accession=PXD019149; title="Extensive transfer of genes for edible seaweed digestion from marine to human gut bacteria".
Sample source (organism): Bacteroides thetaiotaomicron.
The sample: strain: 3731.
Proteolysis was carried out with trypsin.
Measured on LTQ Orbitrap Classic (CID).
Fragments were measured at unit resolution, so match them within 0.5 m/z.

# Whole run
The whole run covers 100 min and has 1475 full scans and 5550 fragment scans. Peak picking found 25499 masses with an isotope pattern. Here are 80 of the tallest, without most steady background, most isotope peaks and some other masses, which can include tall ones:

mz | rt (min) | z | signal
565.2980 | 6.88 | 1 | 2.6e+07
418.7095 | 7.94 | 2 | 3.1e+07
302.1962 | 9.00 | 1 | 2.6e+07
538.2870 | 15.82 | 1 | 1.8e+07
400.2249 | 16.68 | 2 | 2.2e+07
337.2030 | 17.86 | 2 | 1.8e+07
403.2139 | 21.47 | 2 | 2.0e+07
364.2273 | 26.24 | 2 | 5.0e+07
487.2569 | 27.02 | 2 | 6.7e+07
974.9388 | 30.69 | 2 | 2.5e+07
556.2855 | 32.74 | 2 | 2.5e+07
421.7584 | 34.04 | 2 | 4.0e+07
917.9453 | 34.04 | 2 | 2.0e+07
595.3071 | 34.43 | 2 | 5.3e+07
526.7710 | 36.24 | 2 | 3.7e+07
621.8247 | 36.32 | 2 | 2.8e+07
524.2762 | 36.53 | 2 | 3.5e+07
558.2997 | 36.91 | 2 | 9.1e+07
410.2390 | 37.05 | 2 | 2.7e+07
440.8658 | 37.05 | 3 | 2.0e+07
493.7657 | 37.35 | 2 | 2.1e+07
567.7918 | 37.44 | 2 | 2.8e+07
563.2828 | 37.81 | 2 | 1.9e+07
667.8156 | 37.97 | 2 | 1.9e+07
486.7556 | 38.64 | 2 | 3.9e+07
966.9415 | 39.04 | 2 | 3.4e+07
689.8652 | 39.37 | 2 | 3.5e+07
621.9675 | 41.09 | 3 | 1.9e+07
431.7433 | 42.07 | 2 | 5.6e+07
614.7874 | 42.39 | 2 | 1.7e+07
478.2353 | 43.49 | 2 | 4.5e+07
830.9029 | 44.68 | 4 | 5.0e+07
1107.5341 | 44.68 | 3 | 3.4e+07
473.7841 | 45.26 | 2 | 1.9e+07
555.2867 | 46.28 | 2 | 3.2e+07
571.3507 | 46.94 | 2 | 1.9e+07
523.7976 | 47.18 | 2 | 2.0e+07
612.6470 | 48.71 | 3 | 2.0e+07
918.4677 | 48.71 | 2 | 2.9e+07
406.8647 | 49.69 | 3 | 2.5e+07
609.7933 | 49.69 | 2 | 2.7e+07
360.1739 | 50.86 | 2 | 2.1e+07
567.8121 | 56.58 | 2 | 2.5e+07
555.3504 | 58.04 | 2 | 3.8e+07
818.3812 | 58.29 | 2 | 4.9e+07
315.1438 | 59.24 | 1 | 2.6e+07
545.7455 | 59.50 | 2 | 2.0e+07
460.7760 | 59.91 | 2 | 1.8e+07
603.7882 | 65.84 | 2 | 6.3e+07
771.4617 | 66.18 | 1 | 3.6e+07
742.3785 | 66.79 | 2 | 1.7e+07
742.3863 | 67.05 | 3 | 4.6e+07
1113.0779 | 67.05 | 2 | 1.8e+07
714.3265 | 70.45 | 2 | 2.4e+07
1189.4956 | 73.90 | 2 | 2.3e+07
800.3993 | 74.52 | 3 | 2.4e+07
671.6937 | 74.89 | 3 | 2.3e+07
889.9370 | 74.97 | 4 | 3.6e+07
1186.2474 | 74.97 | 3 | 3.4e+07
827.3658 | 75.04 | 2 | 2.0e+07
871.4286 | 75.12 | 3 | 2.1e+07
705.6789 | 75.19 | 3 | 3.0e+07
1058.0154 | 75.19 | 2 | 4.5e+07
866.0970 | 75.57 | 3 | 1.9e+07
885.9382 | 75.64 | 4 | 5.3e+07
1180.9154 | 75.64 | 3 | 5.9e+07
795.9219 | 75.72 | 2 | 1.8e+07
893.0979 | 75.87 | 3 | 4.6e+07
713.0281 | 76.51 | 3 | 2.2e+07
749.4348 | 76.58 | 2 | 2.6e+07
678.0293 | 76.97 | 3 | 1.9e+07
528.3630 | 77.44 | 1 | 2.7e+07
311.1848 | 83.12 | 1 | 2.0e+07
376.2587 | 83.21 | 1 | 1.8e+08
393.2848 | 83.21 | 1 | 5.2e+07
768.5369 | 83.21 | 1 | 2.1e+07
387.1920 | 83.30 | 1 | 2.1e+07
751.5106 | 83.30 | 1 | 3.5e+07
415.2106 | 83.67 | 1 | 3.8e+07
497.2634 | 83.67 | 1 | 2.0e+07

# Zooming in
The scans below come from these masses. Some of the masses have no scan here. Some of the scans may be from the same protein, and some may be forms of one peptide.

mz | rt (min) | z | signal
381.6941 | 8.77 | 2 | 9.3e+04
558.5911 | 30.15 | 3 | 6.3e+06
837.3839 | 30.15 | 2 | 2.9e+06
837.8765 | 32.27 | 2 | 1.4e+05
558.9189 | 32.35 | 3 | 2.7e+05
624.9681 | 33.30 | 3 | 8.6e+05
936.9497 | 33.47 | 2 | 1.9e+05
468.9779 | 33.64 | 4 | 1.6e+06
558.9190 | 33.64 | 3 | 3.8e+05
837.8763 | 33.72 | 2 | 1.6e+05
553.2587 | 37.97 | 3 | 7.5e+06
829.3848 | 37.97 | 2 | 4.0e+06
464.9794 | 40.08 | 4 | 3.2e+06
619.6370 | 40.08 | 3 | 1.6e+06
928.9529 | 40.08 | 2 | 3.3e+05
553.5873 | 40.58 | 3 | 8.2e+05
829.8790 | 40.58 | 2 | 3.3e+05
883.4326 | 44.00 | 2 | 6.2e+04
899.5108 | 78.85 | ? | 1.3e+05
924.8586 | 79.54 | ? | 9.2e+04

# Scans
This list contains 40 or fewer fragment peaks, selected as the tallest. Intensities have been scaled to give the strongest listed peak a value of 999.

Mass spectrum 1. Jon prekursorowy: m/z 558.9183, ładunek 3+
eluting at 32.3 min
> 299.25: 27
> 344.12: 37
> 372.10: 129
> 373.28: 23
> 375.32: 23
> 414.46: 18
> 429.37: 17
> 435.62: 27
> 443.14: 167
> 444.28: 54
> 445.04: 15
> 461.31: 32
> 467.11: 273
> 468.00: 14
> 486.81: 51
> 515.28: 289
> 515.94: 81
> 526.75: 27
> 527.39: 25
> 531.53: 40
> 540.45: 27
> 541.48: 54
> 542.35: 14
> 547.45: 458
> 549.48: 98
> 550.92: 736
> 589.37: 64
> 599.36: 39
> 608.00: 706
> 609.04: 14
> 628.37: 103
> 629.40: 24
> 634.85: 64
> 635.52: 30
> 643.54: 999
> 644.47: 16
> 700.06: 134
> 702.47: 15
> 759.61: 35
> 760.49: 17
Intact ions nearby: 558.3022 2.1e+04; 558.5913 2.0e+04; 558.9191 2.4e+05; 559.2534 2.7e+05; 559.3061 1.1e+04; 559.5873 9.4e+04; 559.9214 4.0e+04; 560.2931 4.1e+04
Peptide: EFIANAGN[Deamidated]AEHM[Oxidation]PEK
Estimated confidence: 90%
Source protein: Biopolymer transport protein ExbD/TolR (BatF92_33550, A0A139JTP0)
Assignments:
372.10 → b3-18
443.14 → b4-18
444.28 → b4-18 M+1
461.31 → b4
467.11 → y13(3+)
486.81 → y8(2+)
515.28 → y9(2+)
550.92 → y10(2+)
608.00 → y11(2+)
628.37 → b6-18
629.40 → b6-18 M+1
643.54 → y12(2+)
700.06 → y13(2+)

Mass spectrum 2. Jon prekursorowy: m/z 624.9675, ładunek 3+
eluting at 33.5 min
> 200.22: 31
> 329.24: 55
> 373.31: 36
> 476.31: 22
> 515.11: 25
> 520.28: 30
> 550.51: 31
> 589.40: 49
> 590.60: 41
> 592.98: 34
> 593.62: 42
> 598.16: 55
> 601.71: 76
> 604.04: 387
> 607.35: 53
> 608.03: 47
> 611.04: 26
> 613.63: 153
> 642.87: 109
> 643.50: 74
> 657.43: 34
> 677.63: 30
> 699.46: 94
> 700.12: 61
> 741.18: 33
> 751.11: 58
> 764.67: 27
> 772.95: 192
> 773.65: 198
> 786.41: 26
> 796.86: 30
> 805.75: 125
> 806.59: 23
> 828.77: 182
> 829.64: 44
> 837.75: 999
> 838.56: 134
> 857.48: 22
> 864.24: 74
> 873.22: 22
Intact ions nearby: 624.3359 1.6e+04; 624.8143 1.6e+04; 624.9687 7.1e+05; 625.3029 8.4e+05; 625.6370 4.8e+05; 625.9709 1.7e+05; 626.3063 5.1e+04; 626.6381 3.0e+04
Peptide: AKEFIANAGNAEHM[Oxidation]PEK
Estimated confidence: 99%
Source protein: Biopolymer transport protein ExbD/TolR (BatF92_33550, A0A139JTP0)
Assignments:
200.22 → b2
373.31 → y3
476.31 → b4
520.28 → y4
550.51 → y10(2+)
589.40 → b5
607.35 → y11(2+)
642.87 → y12(2+)
657.43 → y5
677.63 → b13(2+)
699.46 → y13(2+)
751.11 → b14(2+)
772.95 → y14(2+)
786.41 → y6
828.77 → y15-18(2+) or y15-17(2+)
837.75 → y15(2+)
857.48 → y7
864.24 → b16(2+)

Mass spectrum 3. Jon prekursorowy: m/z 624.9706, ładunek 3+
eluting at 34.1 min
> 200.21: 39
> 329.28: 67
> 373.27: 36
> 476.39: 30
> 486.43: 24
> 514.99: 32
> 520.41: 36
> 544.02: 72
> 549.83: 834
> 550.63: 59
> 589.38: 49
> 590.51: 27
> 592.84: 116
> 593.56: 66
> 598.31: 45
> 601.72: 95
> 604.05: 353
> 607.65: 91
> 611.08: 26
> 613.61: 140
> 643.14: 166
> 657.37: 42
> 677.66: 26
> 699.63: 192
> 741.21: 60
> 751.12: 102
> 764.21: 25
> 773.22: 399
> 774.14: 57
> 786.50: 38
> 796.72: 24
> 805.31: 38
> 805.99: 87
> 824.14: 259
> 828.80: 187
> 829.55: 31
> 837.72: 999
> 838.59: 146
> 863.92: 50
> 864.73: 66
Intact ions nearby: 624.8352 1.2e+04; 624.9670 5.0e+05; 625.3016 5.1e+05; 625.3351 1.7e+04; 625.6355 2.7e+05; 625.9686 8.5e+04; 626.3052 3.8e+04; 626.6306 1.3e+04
The same precursor as scan 2. Shared peaks include scan 2's y4, y5, y6, y11(2+), y12(2+), y13(2+), y14(2+) and y15(2+).
Peptide: AKEFIANAGNAEHM[Oxidation]PEK
Estimated confidence: 99%
Source protein: Biopolymer transport protein ExbD/TolR (BatF92_33550, A0A139JTP0)
Assignments:
200.21 → b2
373.27 → y3
476.39 → b4
486.43 → y8(2+)
514.99 → y9(2+)
520.41 → y4
549.83 → y10(2+)
589.38 → b5
601.72 → y16(3+)
607.65 → y11(2+)
643.14 → y12(2+)
657.37 → y5
677.66 → b13(2+)
699.63 → y13(2+)
751.12 → b14(2+)
773.22 → y14(2+)
786.50 → y6
828.80 → y15-18(2+) or y15-17(2+)
837.72 → y15(2+)
863.92 → b16(2+)

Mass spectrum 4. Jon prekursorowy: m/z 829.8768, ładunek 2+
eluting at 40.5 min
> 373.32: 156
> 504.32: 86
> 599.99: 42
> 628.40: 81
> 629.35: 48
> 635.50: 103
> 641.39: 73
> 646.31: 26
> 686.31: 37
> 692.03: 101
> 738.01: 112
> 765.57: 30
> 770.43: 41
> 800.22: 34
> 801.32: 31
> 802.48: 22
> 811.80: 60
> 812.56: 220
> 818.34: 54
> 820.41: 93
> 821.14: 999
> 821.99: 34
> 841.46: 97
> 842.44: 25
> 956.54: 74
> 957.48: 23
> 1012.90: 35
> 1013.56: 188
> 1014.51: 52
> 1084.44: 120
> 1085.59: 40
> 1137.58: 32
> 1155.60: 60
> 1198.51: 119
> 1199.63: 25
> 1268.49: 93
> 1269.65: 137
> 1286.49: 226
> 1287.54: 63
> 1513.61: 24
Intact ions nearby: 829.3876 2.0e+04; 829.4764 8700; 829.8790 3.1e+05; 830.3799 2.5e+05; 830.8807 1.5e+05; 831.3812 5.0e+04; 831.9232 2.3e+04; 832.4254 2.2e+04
Relative to scan 1, the neutral mass is about 15.99 Da lighter. Moved by the same mass, divided by the ion's charge: scan 1's y11(2+) to 599.99, y12(2+) to 635.50, y13(2+) to 692.03.
Peptide: EFIANAGN[Deamidated]AEHMPEK
Estimated confidence: 99%
Source protein: Biopolymer transport protein ExbD/TolR (BatF92_33550, A0A139JTP0)
Assignments:
373.32 → y3
504.32 → y4
599.99 → y11(2+)
628.40 → b6-18
635.50 → y12(2+)
641.39 → y5
646.31 → b6
686.31 → b7-17
692.03 → y13(2+)
765.57 → y14(2+)
770.43 → y6
818.34 → b8
821.14 → p-18(2+)
841.46 → y7
842.44 → y7 M+1
956.54 → y8
957.48 → y8 M+1
1013.56 → y9
1014.51 → y9 M+1
1084.44 → y10
1085.59 → y10 M+1
1137.58 → b11-18
1155.60 → b11
1198.51 → y11
1199.63 → y11 M+1
1268.49 → b12-18
1269.65 → y12
1286.49 → b12
1287.54 → b12 M+1

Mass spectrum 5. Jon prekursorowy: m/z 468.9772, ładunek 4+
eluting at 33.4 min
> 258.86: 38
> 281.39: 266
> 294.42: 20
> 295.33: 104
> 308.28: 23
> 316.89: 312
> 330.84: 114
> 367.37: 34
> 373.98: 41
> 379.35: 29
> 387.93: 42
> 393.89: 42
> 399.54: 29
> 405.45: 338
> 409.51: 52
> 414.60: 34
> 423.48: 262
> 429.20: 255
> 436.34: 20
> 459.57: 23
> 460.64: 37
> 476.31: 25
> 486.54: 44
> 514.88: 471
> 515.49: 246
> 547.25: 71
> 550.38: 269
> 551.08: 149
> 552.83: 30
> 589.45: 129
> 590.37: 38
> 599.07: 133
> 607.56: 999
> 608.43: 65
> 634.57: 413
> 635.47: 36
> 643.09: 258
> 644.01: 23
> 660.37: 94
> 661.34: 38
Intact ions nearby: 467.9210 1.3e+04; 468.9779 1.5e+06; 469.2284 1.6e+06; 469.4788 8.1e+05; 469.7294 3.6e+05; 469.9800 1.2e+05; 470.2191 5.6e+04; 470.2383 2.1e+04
The same neutral mass as scan 2, at another charge and at about the same time. The peaks in common include scan 2's b4, b5, y10(2+), y11(2+) and y12(2+).
Peptide: AKEFIANAGNAEHM[Oxidation]PEK
Estimated confidence: 99%
Source protein: Biopolymer transport protein ExbD/TolR (BatF92_33550, A0A139JTP0)
Assignments:
295.33 → b5(2+)
330.84 → b6(2+)
405.45 → y11(3+)
423.48 → b8(2+)
429.20 → y7(2+) or y12(3+)
476.31 → b4
514.88 → y9(2+)
550.38 → y10(2+)
589.45 → b5
590.37 → b5 M+1
607.56 → y11(2+)
643.09 → y12(2+)
660.37 → b6
661.34 → b6 M+1

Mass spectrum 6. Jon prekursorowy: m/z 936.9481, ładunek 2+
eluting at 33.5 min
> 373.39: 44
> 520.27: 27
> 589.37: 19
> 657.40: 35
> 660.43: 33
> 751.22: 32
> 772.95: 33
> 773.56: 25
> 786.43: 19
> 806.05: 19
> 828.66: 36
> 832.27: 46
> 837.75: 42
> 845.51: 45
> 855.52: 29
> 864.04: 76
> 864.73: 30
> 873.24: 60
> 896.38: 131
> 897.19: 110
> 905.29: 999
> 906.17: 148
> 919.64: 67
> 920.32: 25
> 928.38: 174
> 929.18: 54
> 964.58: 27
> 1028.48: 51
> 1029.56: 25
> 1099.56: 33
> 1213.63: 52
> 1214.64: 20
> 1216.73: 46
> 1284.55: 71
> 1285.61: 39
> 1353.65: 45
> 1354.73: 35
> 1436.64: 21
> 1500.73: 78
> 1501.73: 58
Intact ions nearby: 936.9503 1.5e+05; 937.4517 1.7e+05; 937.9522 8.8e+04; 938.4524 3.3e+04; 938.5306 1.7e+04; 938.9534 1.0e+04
The same neutral mass as scan 2, at another charge and at about the same time. Shared peaks include scan 2's b5, y3, y4, y5, y6 and y14(2+).
Peptide: AKEFIANAGNAEHM[Oxidation]PEK
Estimated confidence: 99%
Source protein: Biopolymer transport protein ExbD/TolR (BatF92_33550, A0A139JTP0)
Assignments:
373.39 → y3
520.27 → y4
589.37 → b5
657.40 → y5
660.43 → b6
772.95 → y14(2+)
786.43 → y6
845.51 → b8
1028.48 → y9
1029.56 → y9 M+1
1099.56 → y10
1213.63 → y11
1214.64 → y11 M+1
1216.73 → b12
1284.55 → y12
1285.61 → y12 M+1
1353.65 → b13
1354.73 → b13 M+1
1500.73 → b14
1501.73 → b14 M+1

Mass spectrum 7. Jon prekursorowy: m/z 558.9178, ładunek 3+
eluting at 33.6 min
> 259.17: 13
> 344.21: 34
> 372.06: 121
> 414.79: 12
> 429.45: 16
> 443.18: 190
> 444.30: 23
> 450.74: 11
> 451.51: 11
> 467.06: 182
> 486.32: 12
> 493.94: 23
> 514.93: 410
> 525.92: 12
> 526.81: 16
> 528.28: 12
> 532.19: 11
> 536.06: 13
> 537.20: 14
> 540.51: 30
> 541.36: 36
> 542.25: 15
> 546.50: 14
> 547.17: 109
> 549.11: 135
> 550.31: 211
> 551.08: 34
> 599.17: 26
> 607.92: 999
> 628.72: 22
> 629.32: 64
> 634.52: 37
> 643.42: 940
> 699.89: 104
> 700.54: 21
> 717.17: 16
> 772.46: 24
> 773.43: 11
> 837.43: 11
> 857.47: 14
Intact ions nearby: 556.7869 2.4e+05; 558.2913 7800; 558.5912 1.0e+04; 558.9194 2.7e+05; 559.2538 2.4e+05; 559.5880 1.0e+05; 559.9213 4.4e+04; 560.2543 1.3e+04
Same precursor as scan 1. A modification may sit on another residue here, which would move the fragments between the two sites. Recurring here: scan 1's y9(2+), y11(2+), y12(2+), y13(2+) and y13(3+).
Peptide: EFIAN[Deamidated]AGNAEHM[Oxidation]PEK
Estimated confidence: 85%
Other possibilities: EFIANAGN[Deamidated]AEHM[Oxidation]PEK, 10%
The site of the modification is ambiguous.
Source protein: Biopolymer transport protein ExbD/TolR (BatF92_33550, A0A139JTP0)
Assignments (top candidate):
372.06 → b3-18
443.18 → b4-18
444.30 → b4-18 M+1
467.06 → y13(3+)
514.93 → y9(2+)
541.36 → y10-18(2+)
550.31 → y10(2+)
607.92 → y11(2+)
629.32 → b6-18
643.42 → y12(2+)
699.89 → y13(2+)

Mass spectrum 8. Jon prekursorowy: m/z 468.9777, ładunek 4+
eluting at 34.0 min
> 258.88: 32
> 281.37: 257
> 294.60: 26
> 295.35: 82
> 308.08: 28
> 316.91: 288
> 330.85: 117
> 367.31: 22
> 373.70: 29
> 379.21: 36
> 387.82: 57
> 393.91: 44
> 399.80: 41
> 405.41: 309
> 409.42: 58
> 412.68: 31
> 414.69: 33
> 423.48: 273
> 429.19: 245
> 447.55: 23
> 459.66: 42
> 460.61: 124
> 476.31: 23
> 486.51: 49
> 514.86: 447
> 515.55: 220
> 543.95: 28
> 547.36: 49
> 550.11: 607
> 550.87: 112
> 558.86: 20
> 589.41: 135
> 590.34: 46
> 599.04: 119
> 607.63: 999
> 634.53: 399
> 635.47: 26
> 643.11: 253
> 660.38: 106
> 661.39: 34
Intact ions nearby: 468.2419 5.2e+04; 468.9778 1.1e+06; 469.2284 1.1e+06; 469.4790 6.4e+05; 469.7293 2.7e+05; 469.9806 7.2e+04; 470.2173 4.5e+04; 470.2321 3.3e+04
Same neutral mass as scan 2, in a different charge state and at about the same time. The peaks in common include scan 2's b4, b5, y10(2+), y11(2+) and y12(2+).
Peptide: AKEFIANAGNAEHM[Oxidation]PEK
Estimated confidence: 99%
Source protein: Biopolymer transport protein ExbD/TolR (BatF92_33550, A0A139JTP0)
Assignments:
295.35 → b5(2+)
330.85 → b6(2+)
405.41 → y11(3+)
423.48 → b8(2+)
429.19 → y12(3+) or y7(2+)
476.31 → b4
514.86 → y9(2+)
550.11 → y10(2+)
589.41 → b5
590.34 → b5 M+1
607.63 → y11(2+)
643.11 → y12(2+)
660.38 → b6
661.39 → b6 M+1

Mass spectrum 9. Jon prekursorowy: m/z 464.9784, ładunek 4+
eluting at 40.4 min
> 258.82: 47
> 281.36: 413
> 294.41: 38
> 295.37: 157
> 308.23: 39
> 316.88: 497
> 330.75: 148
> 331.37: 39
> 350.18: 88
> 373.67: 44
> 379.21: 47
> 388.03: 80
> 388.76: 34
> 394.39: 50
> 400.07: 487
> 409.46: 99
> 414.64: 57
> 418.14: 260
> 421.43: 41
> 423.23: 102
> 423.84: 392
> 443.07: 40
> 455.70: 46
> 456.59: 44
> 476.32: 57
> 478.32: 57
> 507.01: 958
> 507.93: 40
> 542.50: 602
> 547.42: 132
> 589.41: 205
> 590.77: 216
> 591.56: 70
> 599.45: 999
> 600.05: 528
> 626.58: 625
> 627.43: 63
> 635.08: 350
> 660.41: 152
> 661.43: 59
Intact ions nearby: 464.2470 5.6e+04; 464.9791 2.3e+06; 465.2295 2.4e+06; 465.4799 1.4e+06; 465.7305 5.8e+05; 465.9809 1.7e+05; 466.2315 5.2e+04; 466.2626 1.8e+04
Relative to scan 5, the neutral mass is about 16.00 Da lighter. Shared peaks include that scan's b4, b5, b5(2+), b6, b6(2+) and b8(2+). Shifted by that mass, divided by the ion's charge: scan 5's y9(2+) to 507.01, y10(2+) to 542.50, y11(2+) to 599.45, y11(3+) to 400.07, y12(2+) to 635.08.
Peptide: AKEFIANAGNAEHMPEK
Estimated confidence: 99%
Source protein: Biopolymer transport protein ExbD/TolR (BatF92_33550, A0A139JTP0)
Assignments:
295.37 → b5(2+)
330.75 → b6(2+)
400.07 → y11(3+)
423.23 → b8(2+)
476.32 → b4
478.32 → y8(2+)
507.01 → y9(2+)
542.50 → y10(2+)
589.41 → b5
599.45 → y11(2+)
635.08 → y12(2+)
660.41 → b6
661.43 → b6 M+1

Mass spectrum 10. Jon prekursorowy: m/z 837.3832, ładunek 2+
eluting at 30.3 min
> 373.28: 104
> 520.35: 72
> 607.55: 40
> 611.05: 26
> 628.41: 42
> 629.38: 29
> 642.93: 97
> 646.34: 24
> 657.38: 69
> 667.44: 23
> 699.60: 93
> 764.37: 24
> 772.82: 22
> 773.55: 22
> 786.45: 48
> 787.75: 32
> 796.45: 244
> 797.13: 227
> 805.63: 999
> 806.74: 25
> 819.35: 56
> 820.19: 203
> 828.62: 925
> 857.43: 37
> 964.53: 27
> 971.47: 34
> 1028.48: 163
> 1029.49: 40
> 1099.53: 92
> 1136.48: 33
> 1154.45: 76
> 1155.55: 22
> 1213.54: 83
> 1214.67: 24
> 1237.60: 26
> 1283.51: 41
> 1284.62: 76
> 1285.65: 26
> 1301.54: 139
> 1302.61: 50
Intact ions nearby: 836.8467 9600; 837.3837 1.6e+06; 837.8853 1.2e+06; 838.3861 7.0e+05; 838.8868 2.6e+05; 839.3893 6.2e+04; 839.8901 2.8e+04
Against scan 7, the neutral mass is about 0.98 Da lighter. Recurring here: scan 7's y11(2+), y12(2+) and y13(2+).
Peptide: EFIANAGNAEHM[Oxidation]PEK
Estimated confidence: 99%
Source protein: Biopolymer transport protein ExbD/TolR (BatF92_33550, A0A139JTP0)
Assignments:
373.28 → y3
520.35 → y4
607.55 → y11(2+)
628.41 → b6-18
642.93 → y12(2+)
646.34 → b6
657.38 → y5
699.60 → y13(2+)
772.82 → y14(2+)
786.45 → y6
828.62 → p-18(2+)
857.43 → y7
971.47 → y8
1028.48 → y9
1029.49 → y9 M+1
1099.53 → y10
1136.48 → b11-18
1154.45 → b11
1155.55 → b11 M+1
1213.54 → y11
1214.67 → y11 M+1
1283.51 → b12-18
1301.54 → b12
1302.61 → b12 M+1

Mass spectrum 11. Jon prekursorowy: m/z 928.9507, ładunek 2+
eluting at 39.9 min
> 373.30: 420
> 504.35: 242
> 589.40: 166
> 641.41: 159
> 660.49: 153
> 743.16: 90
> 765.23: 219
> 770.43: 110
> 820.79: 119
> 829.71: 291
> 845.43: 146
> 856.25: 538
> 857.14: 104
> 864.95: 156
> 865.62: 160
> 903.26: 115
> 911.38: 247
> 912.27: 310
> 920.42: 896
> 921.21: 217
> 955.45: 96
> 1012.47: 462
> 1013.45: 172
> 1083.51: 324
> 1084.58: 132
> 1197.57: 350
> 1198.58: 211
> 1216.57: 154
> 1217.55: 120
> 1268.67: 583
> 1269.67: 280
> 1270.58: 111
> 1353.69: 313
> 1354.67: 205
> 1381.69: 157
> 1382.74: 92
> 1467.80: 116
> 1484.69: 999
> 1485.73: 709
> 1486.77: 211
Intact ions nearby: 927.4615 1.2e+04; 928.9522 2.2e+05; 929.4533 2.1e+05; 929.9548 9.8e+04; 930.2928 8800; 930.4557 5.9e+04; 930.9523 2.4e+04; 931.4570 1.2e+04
Against scan 2, this peptide measures about 15.99 Da lighter. Shared peaks include that scan's b5 and y3. Shifted by that mass, divided by the ion's charge: scan 2's b14(2+) to 743.16, b16(2+) to 856.25, y4 to 504.35, y5 to 641.41, y6 to 770.43.
Peptide: AKEFIANAGNAEHMPEK
Estimated confidence: 99%
Source protein: Biopolymer transport protein ExbD/TolR (BatF92_33550, A0A139JTP0)
Assignments:
373.30 → y3
504.35 → y4
589.40 → b5
641.41 → y5
660.49 → b6
743.16 → b14(2+)
765.23 → y14(2+)
770.43 → y6
829.71 → y15(2+)
845.43 → b8
856.25 → b16(2+)
920.42 → p-18(2+)
955.45 → y8
1012.47 → y9
1013.45 → y9 M+1
1083.51 → y10
1084.58 → y10 M+1
1197.57 → y11
1216.57 → b12
1217.55 → b12 M+1
1268.67 → y12
1269.67 → y12 M+1
1353.69 → b13
1354.67 → b13 M+1
1381.69 → y13
1382.74 → y13 M+1
1467.80 → b14-17
1484.69 → b14
1485.73 → b14 M+1

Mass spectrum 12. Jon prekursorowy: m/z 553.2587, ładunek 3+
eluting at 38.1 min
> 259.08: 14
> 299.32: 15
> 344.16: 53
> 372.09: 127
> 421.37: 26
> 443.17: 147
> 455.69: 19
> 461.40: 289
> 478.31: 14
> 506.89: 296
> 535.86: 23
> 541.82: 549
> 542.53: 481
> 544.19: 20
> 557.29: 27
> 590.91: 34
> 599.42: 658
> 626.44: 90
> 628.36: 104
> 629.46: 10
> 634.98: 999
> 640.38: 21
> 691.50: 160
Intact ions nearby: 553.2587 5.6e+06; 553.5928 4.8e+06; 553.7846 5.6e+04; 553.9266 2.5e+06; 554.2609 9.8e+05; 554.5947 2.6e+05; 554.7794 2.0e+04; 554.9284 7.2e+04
Compared with scan 10, this peptide measures about 16.00 Da lighter. Moved by the same mass, divided by the ion's charge: that scan's y11(2+) to 599.42, y12(2+) to 634.98, y13(2+) to 691.50.
Peptide: EFIANAGNAEHMPEK
Estimated confidence: 99%
Source protein: Biopolymer transport protein ExbD/TolR (BatF92_33550, A0A139JTP0)
Assignments:
372.09 → b3-18
421.37 → y7(2+)
443.17 → b4-18
461.40 → b4 or y13(3+)
506.89 → y9(2+)
542.53 → y10(2+)
557.29 → b5-18
599.42 → y11(2+)
628.36 → b6-18
629.46 → b6-18 M+1
634.98 → y12(2+)
691.50 → y13(2+)

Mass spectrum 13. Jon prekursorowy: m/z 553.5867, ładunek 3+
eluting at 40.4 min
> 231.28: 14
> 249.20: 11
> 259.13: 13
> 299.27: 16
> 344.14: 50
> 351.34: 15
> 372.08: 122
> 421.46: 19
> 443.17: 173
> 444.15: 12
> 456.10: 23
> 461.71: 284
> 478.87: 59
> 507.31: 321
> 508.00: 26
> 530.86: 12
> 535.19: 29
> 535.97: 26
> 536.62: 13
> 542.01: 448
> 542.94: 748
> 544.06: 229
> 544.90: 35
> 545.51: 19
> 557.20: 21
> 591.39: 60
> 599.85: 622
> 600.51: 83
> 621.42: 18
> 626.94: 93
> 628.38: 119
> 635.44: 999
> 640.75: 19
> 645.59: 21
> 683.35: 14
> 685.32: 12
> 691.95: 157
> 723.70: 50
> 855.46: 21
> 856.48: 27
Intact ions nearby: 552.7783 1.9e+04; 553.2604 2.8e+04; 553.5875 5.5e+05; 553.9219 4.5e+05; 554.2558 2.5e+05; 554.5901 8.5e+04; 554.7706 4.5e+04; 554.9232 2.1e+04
The same neutral mass as scan 4, at another charge and at about the same time. Recurring here: that scan's y11(2+), y12(2+) and y13(2+).
Peptide: EFIANAGN[Deamidated]AEHMPEK
Estimated confidence: 85%
Source protein: Biopolymer transport protein ExbD/TolR (BatF92_33550, A0A139JTP0)
Assignments:
372.08 → b3-18
443.17 → b4-18
444.15 → b4-18 M+1
461.71 → y13(3+)
478.87 → y8(2+)
507.31 → y9(2+)
542.94 → y10(2+)
557.20 → b5-18
599.85 → y11(2+)
628.38 → b6-18
635.44 → y12(2+)
691.95 → y13(2+)

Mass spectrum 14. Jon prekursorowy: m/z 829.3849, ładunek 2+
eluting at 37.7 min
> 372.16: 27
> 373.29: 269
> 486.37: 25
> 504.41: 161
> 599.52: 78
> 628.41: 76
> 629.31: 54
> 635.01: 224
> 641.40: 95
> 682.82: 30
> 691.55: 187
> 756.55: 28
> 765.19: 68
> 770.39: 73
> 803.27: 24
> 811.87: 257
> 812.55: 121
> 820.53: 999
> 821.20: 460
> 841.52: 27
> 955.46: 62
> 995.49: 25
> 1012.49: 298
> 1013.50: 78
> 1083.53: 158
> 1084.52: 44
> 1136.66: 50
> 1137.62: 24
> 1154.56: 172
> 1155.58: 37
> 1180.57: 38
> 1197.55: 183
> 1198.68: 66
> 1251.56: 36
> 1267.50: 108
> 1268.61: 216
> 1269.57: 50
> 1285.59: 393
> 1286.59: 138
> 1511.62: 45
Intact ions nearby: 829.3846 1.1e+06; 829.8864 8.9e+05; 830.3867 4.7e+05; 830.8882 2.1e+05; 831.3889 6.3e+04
Same neutral mass as scan 12, at another charge and at about the same time. Shared peaks include scan 12's y11(2+), y12(2+) and y13(2+).
Peptide: EFIANAGNAEHMPEK
Estimated confidence: 99%
Source protein: Biopolymer transport protein ExbD/TolR (BatF92_33550, A0A139JTP0)
Assignments:
372.16 → b3-18
373.29 → y3
486.37 → y4-18
504.41 → y4
599.52 → y11(2+)
628.41 → b6-18
635.01 → y12(2+)
641.40 → y5
691.55 → y13(2+)
765.19 → y14(2+)
770.39 → y6
820.53 → p-18(2+)
841.52 → y7
955.46 → y8
995.49 → y9-17
1012.49 → y9
1013.50 → y9 M+1
1083.53 → y10
1084.52 → y10 M+1
1136.66 → b11-18
1154.56 → b11
1155.58 → b11 M+1
1180.57 → y11-17
1197.55 → y11
1198.68 → y11 M+1
1251.56 → y12-17
1267.50 → b12-18
1268.61 → y12
1269.57 → y12 M+1
1285.59 → b12
1286.59 → b12 M+1
1511.62 → b14

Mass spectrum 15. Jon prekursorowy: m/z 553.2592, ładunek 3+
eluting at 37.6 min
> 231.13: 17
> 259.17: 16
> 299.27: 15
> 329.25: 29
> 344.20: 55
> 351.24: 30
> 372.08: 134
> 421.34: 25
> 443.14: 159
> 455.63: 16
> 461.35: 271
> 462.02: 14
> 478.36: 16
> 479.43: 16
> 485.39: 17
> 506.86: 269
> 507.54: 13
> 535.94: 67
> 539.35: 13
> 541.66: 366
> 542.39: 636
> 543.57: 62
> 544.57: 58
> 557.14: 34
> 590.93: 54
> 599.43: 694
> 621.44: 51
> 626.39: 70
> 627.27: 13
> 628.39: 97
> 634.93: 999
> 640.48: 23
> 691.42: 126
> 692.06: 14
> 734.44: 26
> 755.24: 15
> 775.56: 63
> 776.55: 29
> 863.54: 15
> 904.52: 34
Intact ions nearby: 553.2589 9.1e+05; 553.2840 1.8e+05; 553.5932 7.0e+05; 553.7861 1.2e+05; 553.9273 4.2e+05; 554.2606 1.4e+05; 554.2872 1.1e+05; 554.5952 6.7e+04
Same neutral mass as scan 14, at another charge and at about the same time. Shared peaks include that scan's y11(2+), y12(2+) and y13(2+).
Peptide: EFIANAGNAEHMPEK
Estimated confidence: 99%
Source protein: Biopolymer transport protein ExbD/TolR (BatF92_33550, A0A139JTP0)
Assignments:
372.08 → b3-18
421.34 → y7(2+)
443.14 → b4-18
461.35 → b4 or y13(3+)
506.86 → y9(2+)
542.39 → y10(2+)
557.14 → b5-18
599.43 → y11(2+)
628.39 → b6-18
634.93 → y12(2+)
691.42 → y13(2+)

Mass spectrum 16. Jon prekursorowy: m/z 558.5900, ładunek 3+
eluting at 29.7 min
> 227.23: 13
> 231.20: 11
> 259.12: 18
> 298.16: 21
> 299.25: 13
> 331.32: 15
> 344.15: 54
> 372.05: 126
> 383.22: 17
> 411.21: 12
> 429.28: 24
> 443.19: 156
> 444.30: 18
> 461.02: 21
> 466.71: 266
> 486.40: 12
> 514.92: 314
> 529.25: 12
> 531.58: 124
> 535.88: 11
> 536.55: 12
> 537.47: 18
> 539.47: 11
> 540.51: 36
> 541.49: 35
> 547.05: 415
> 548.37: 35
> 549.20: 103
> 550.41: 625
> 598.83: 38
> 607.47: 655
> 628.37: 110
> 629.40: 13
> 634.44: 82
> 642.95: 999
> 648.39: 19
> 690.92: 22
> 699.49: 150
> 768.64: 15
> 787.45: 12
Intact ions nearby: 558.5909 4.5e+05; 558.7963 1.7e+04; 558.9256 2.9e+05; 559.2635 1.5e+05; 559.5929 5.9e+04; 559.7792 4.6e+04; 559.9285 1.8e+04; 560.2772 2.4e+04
The same neutral mass as scan 10, in a different charge state. Shared peaks include scan 10's y11(2+), y12(2+) and y13(2+).
Peptide: EFIANAGNAEHM[Oxidation]PEK
Estimated confidence: 99%
Source protein: Biopolymer transport protein ExbD/TolR (BatF92_33550, A0A139JTP0)
Assignments:
372.05 → b3-18
429.28 → y7(2+)
443.19 → b4-18
444.30 → b4-18 M+1
466.71 → y13(3+)
514.92 → y9(2+)
550.41 → y10(2+)
607.47 → y11(2+)
628.37 → b6-18
629.40 → b6-18 M+1
642.95 → y12(2+)
699.49 → y13(2+)

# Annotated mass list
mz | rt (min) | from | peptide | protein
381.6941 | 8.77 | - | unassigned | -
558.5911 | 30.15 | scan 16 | EFIANAGNAEHM[Oxidation]PEK | Biopolymer transport protein ExbD/TolR (A0A139JTP0)
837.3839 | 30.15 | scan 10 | EFIANAGNAEHM[Oxidation]PEK | Biopolymer transport protein ExbD/TolR (A0A139JTP0)
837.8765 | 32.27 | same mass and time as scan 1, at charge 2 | EFIANAGN[Deamidated]AEHM[Oxidation]PEK | Biopolymer transport protein ExbD/TolR (A0A139JTP0)
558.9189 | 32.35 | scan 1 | EFIANAGN[Deamidated]AEHM[Oxidation]PEK | Biopolymer transport protein ExbD/TolR (A0A139JTP0)
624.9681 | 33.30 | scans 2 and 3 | AKEFIANAGNAEHM[Oxidation]PEK | Biopolymer transport protein ExbD/TolR (A0A139JTP0)
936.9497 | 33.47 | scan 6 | AKEFIANAGNAEHM[Oxidation]PEK | Biopolymer transport protein ExbD/TolR (A0A139JTP0)
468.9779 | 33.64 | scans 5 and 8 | AKEFIANAGNAEHM[Oxidation]PEK | Biopolymer transport protein ExbD/TolR (A0A139JTP0)
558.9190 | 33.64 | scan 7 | EFIAN[Deamidated]AGNAEHM[Oxidation]PEK (site uncertain) | Biopolymer transport protein ExbD/TolR (A0A139JTP0)
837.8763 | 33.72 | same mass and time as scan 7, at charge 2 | EFIAN[Deamidated]AGNAEHM[Oxidation]PEK (site uncertain) | Biopolymer transport protein ExbD/TolR (A0A139JTP0)
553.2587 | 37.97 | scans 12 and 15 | EFIANAGNAEHMPEK | Biopolymer transport protein ExbD/TolR (A0A139JTP0)
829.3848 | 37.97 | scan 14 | EFIANAGNAEHMPEK | Biopolymer transport protein ExbD/TolR (A0A139JTP0)
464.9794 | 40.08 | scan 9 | AKEFIANAGNAEHMPEK | Biopolymer transport protein ExbD/TolR (A0A139JTP0)
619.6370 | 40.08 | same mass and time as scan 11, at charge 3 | AKEFIANAGNAEHMPEK | Biopolymer transport protein ExbD/TolR (A0A139JTP0)
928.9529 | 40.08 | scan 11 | AKEFIANAGNAEHMPEK | Biopolymer transport protein ExbD/TolR (A0A139JTP0)
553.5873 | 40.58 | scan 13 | EFIANAGN[Deamidated]AEHMPEK | Biopolymer transport protein ExbD/TolR (A0A139JTP0)
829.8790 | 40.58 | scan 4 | EFIANAGN[Deamidated]AEHMPEK | Biopolymer transport protein ExbD/TolR (A0A139JTP0)
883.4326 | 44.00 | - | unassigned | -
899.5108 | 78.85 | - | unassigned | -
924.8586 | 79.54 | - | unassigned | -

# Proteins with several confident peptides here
- Scans 1, 2, 3, 4, 5, 6, 7, 8, 9, 10, 11, 12, 13, 14, 15 and 16: 2 peptides of Biopolymer transport protein ExbD/TolR (BatF92_33550, A0A139JTP0). These scans cover residues 90-106 of its 197 residues.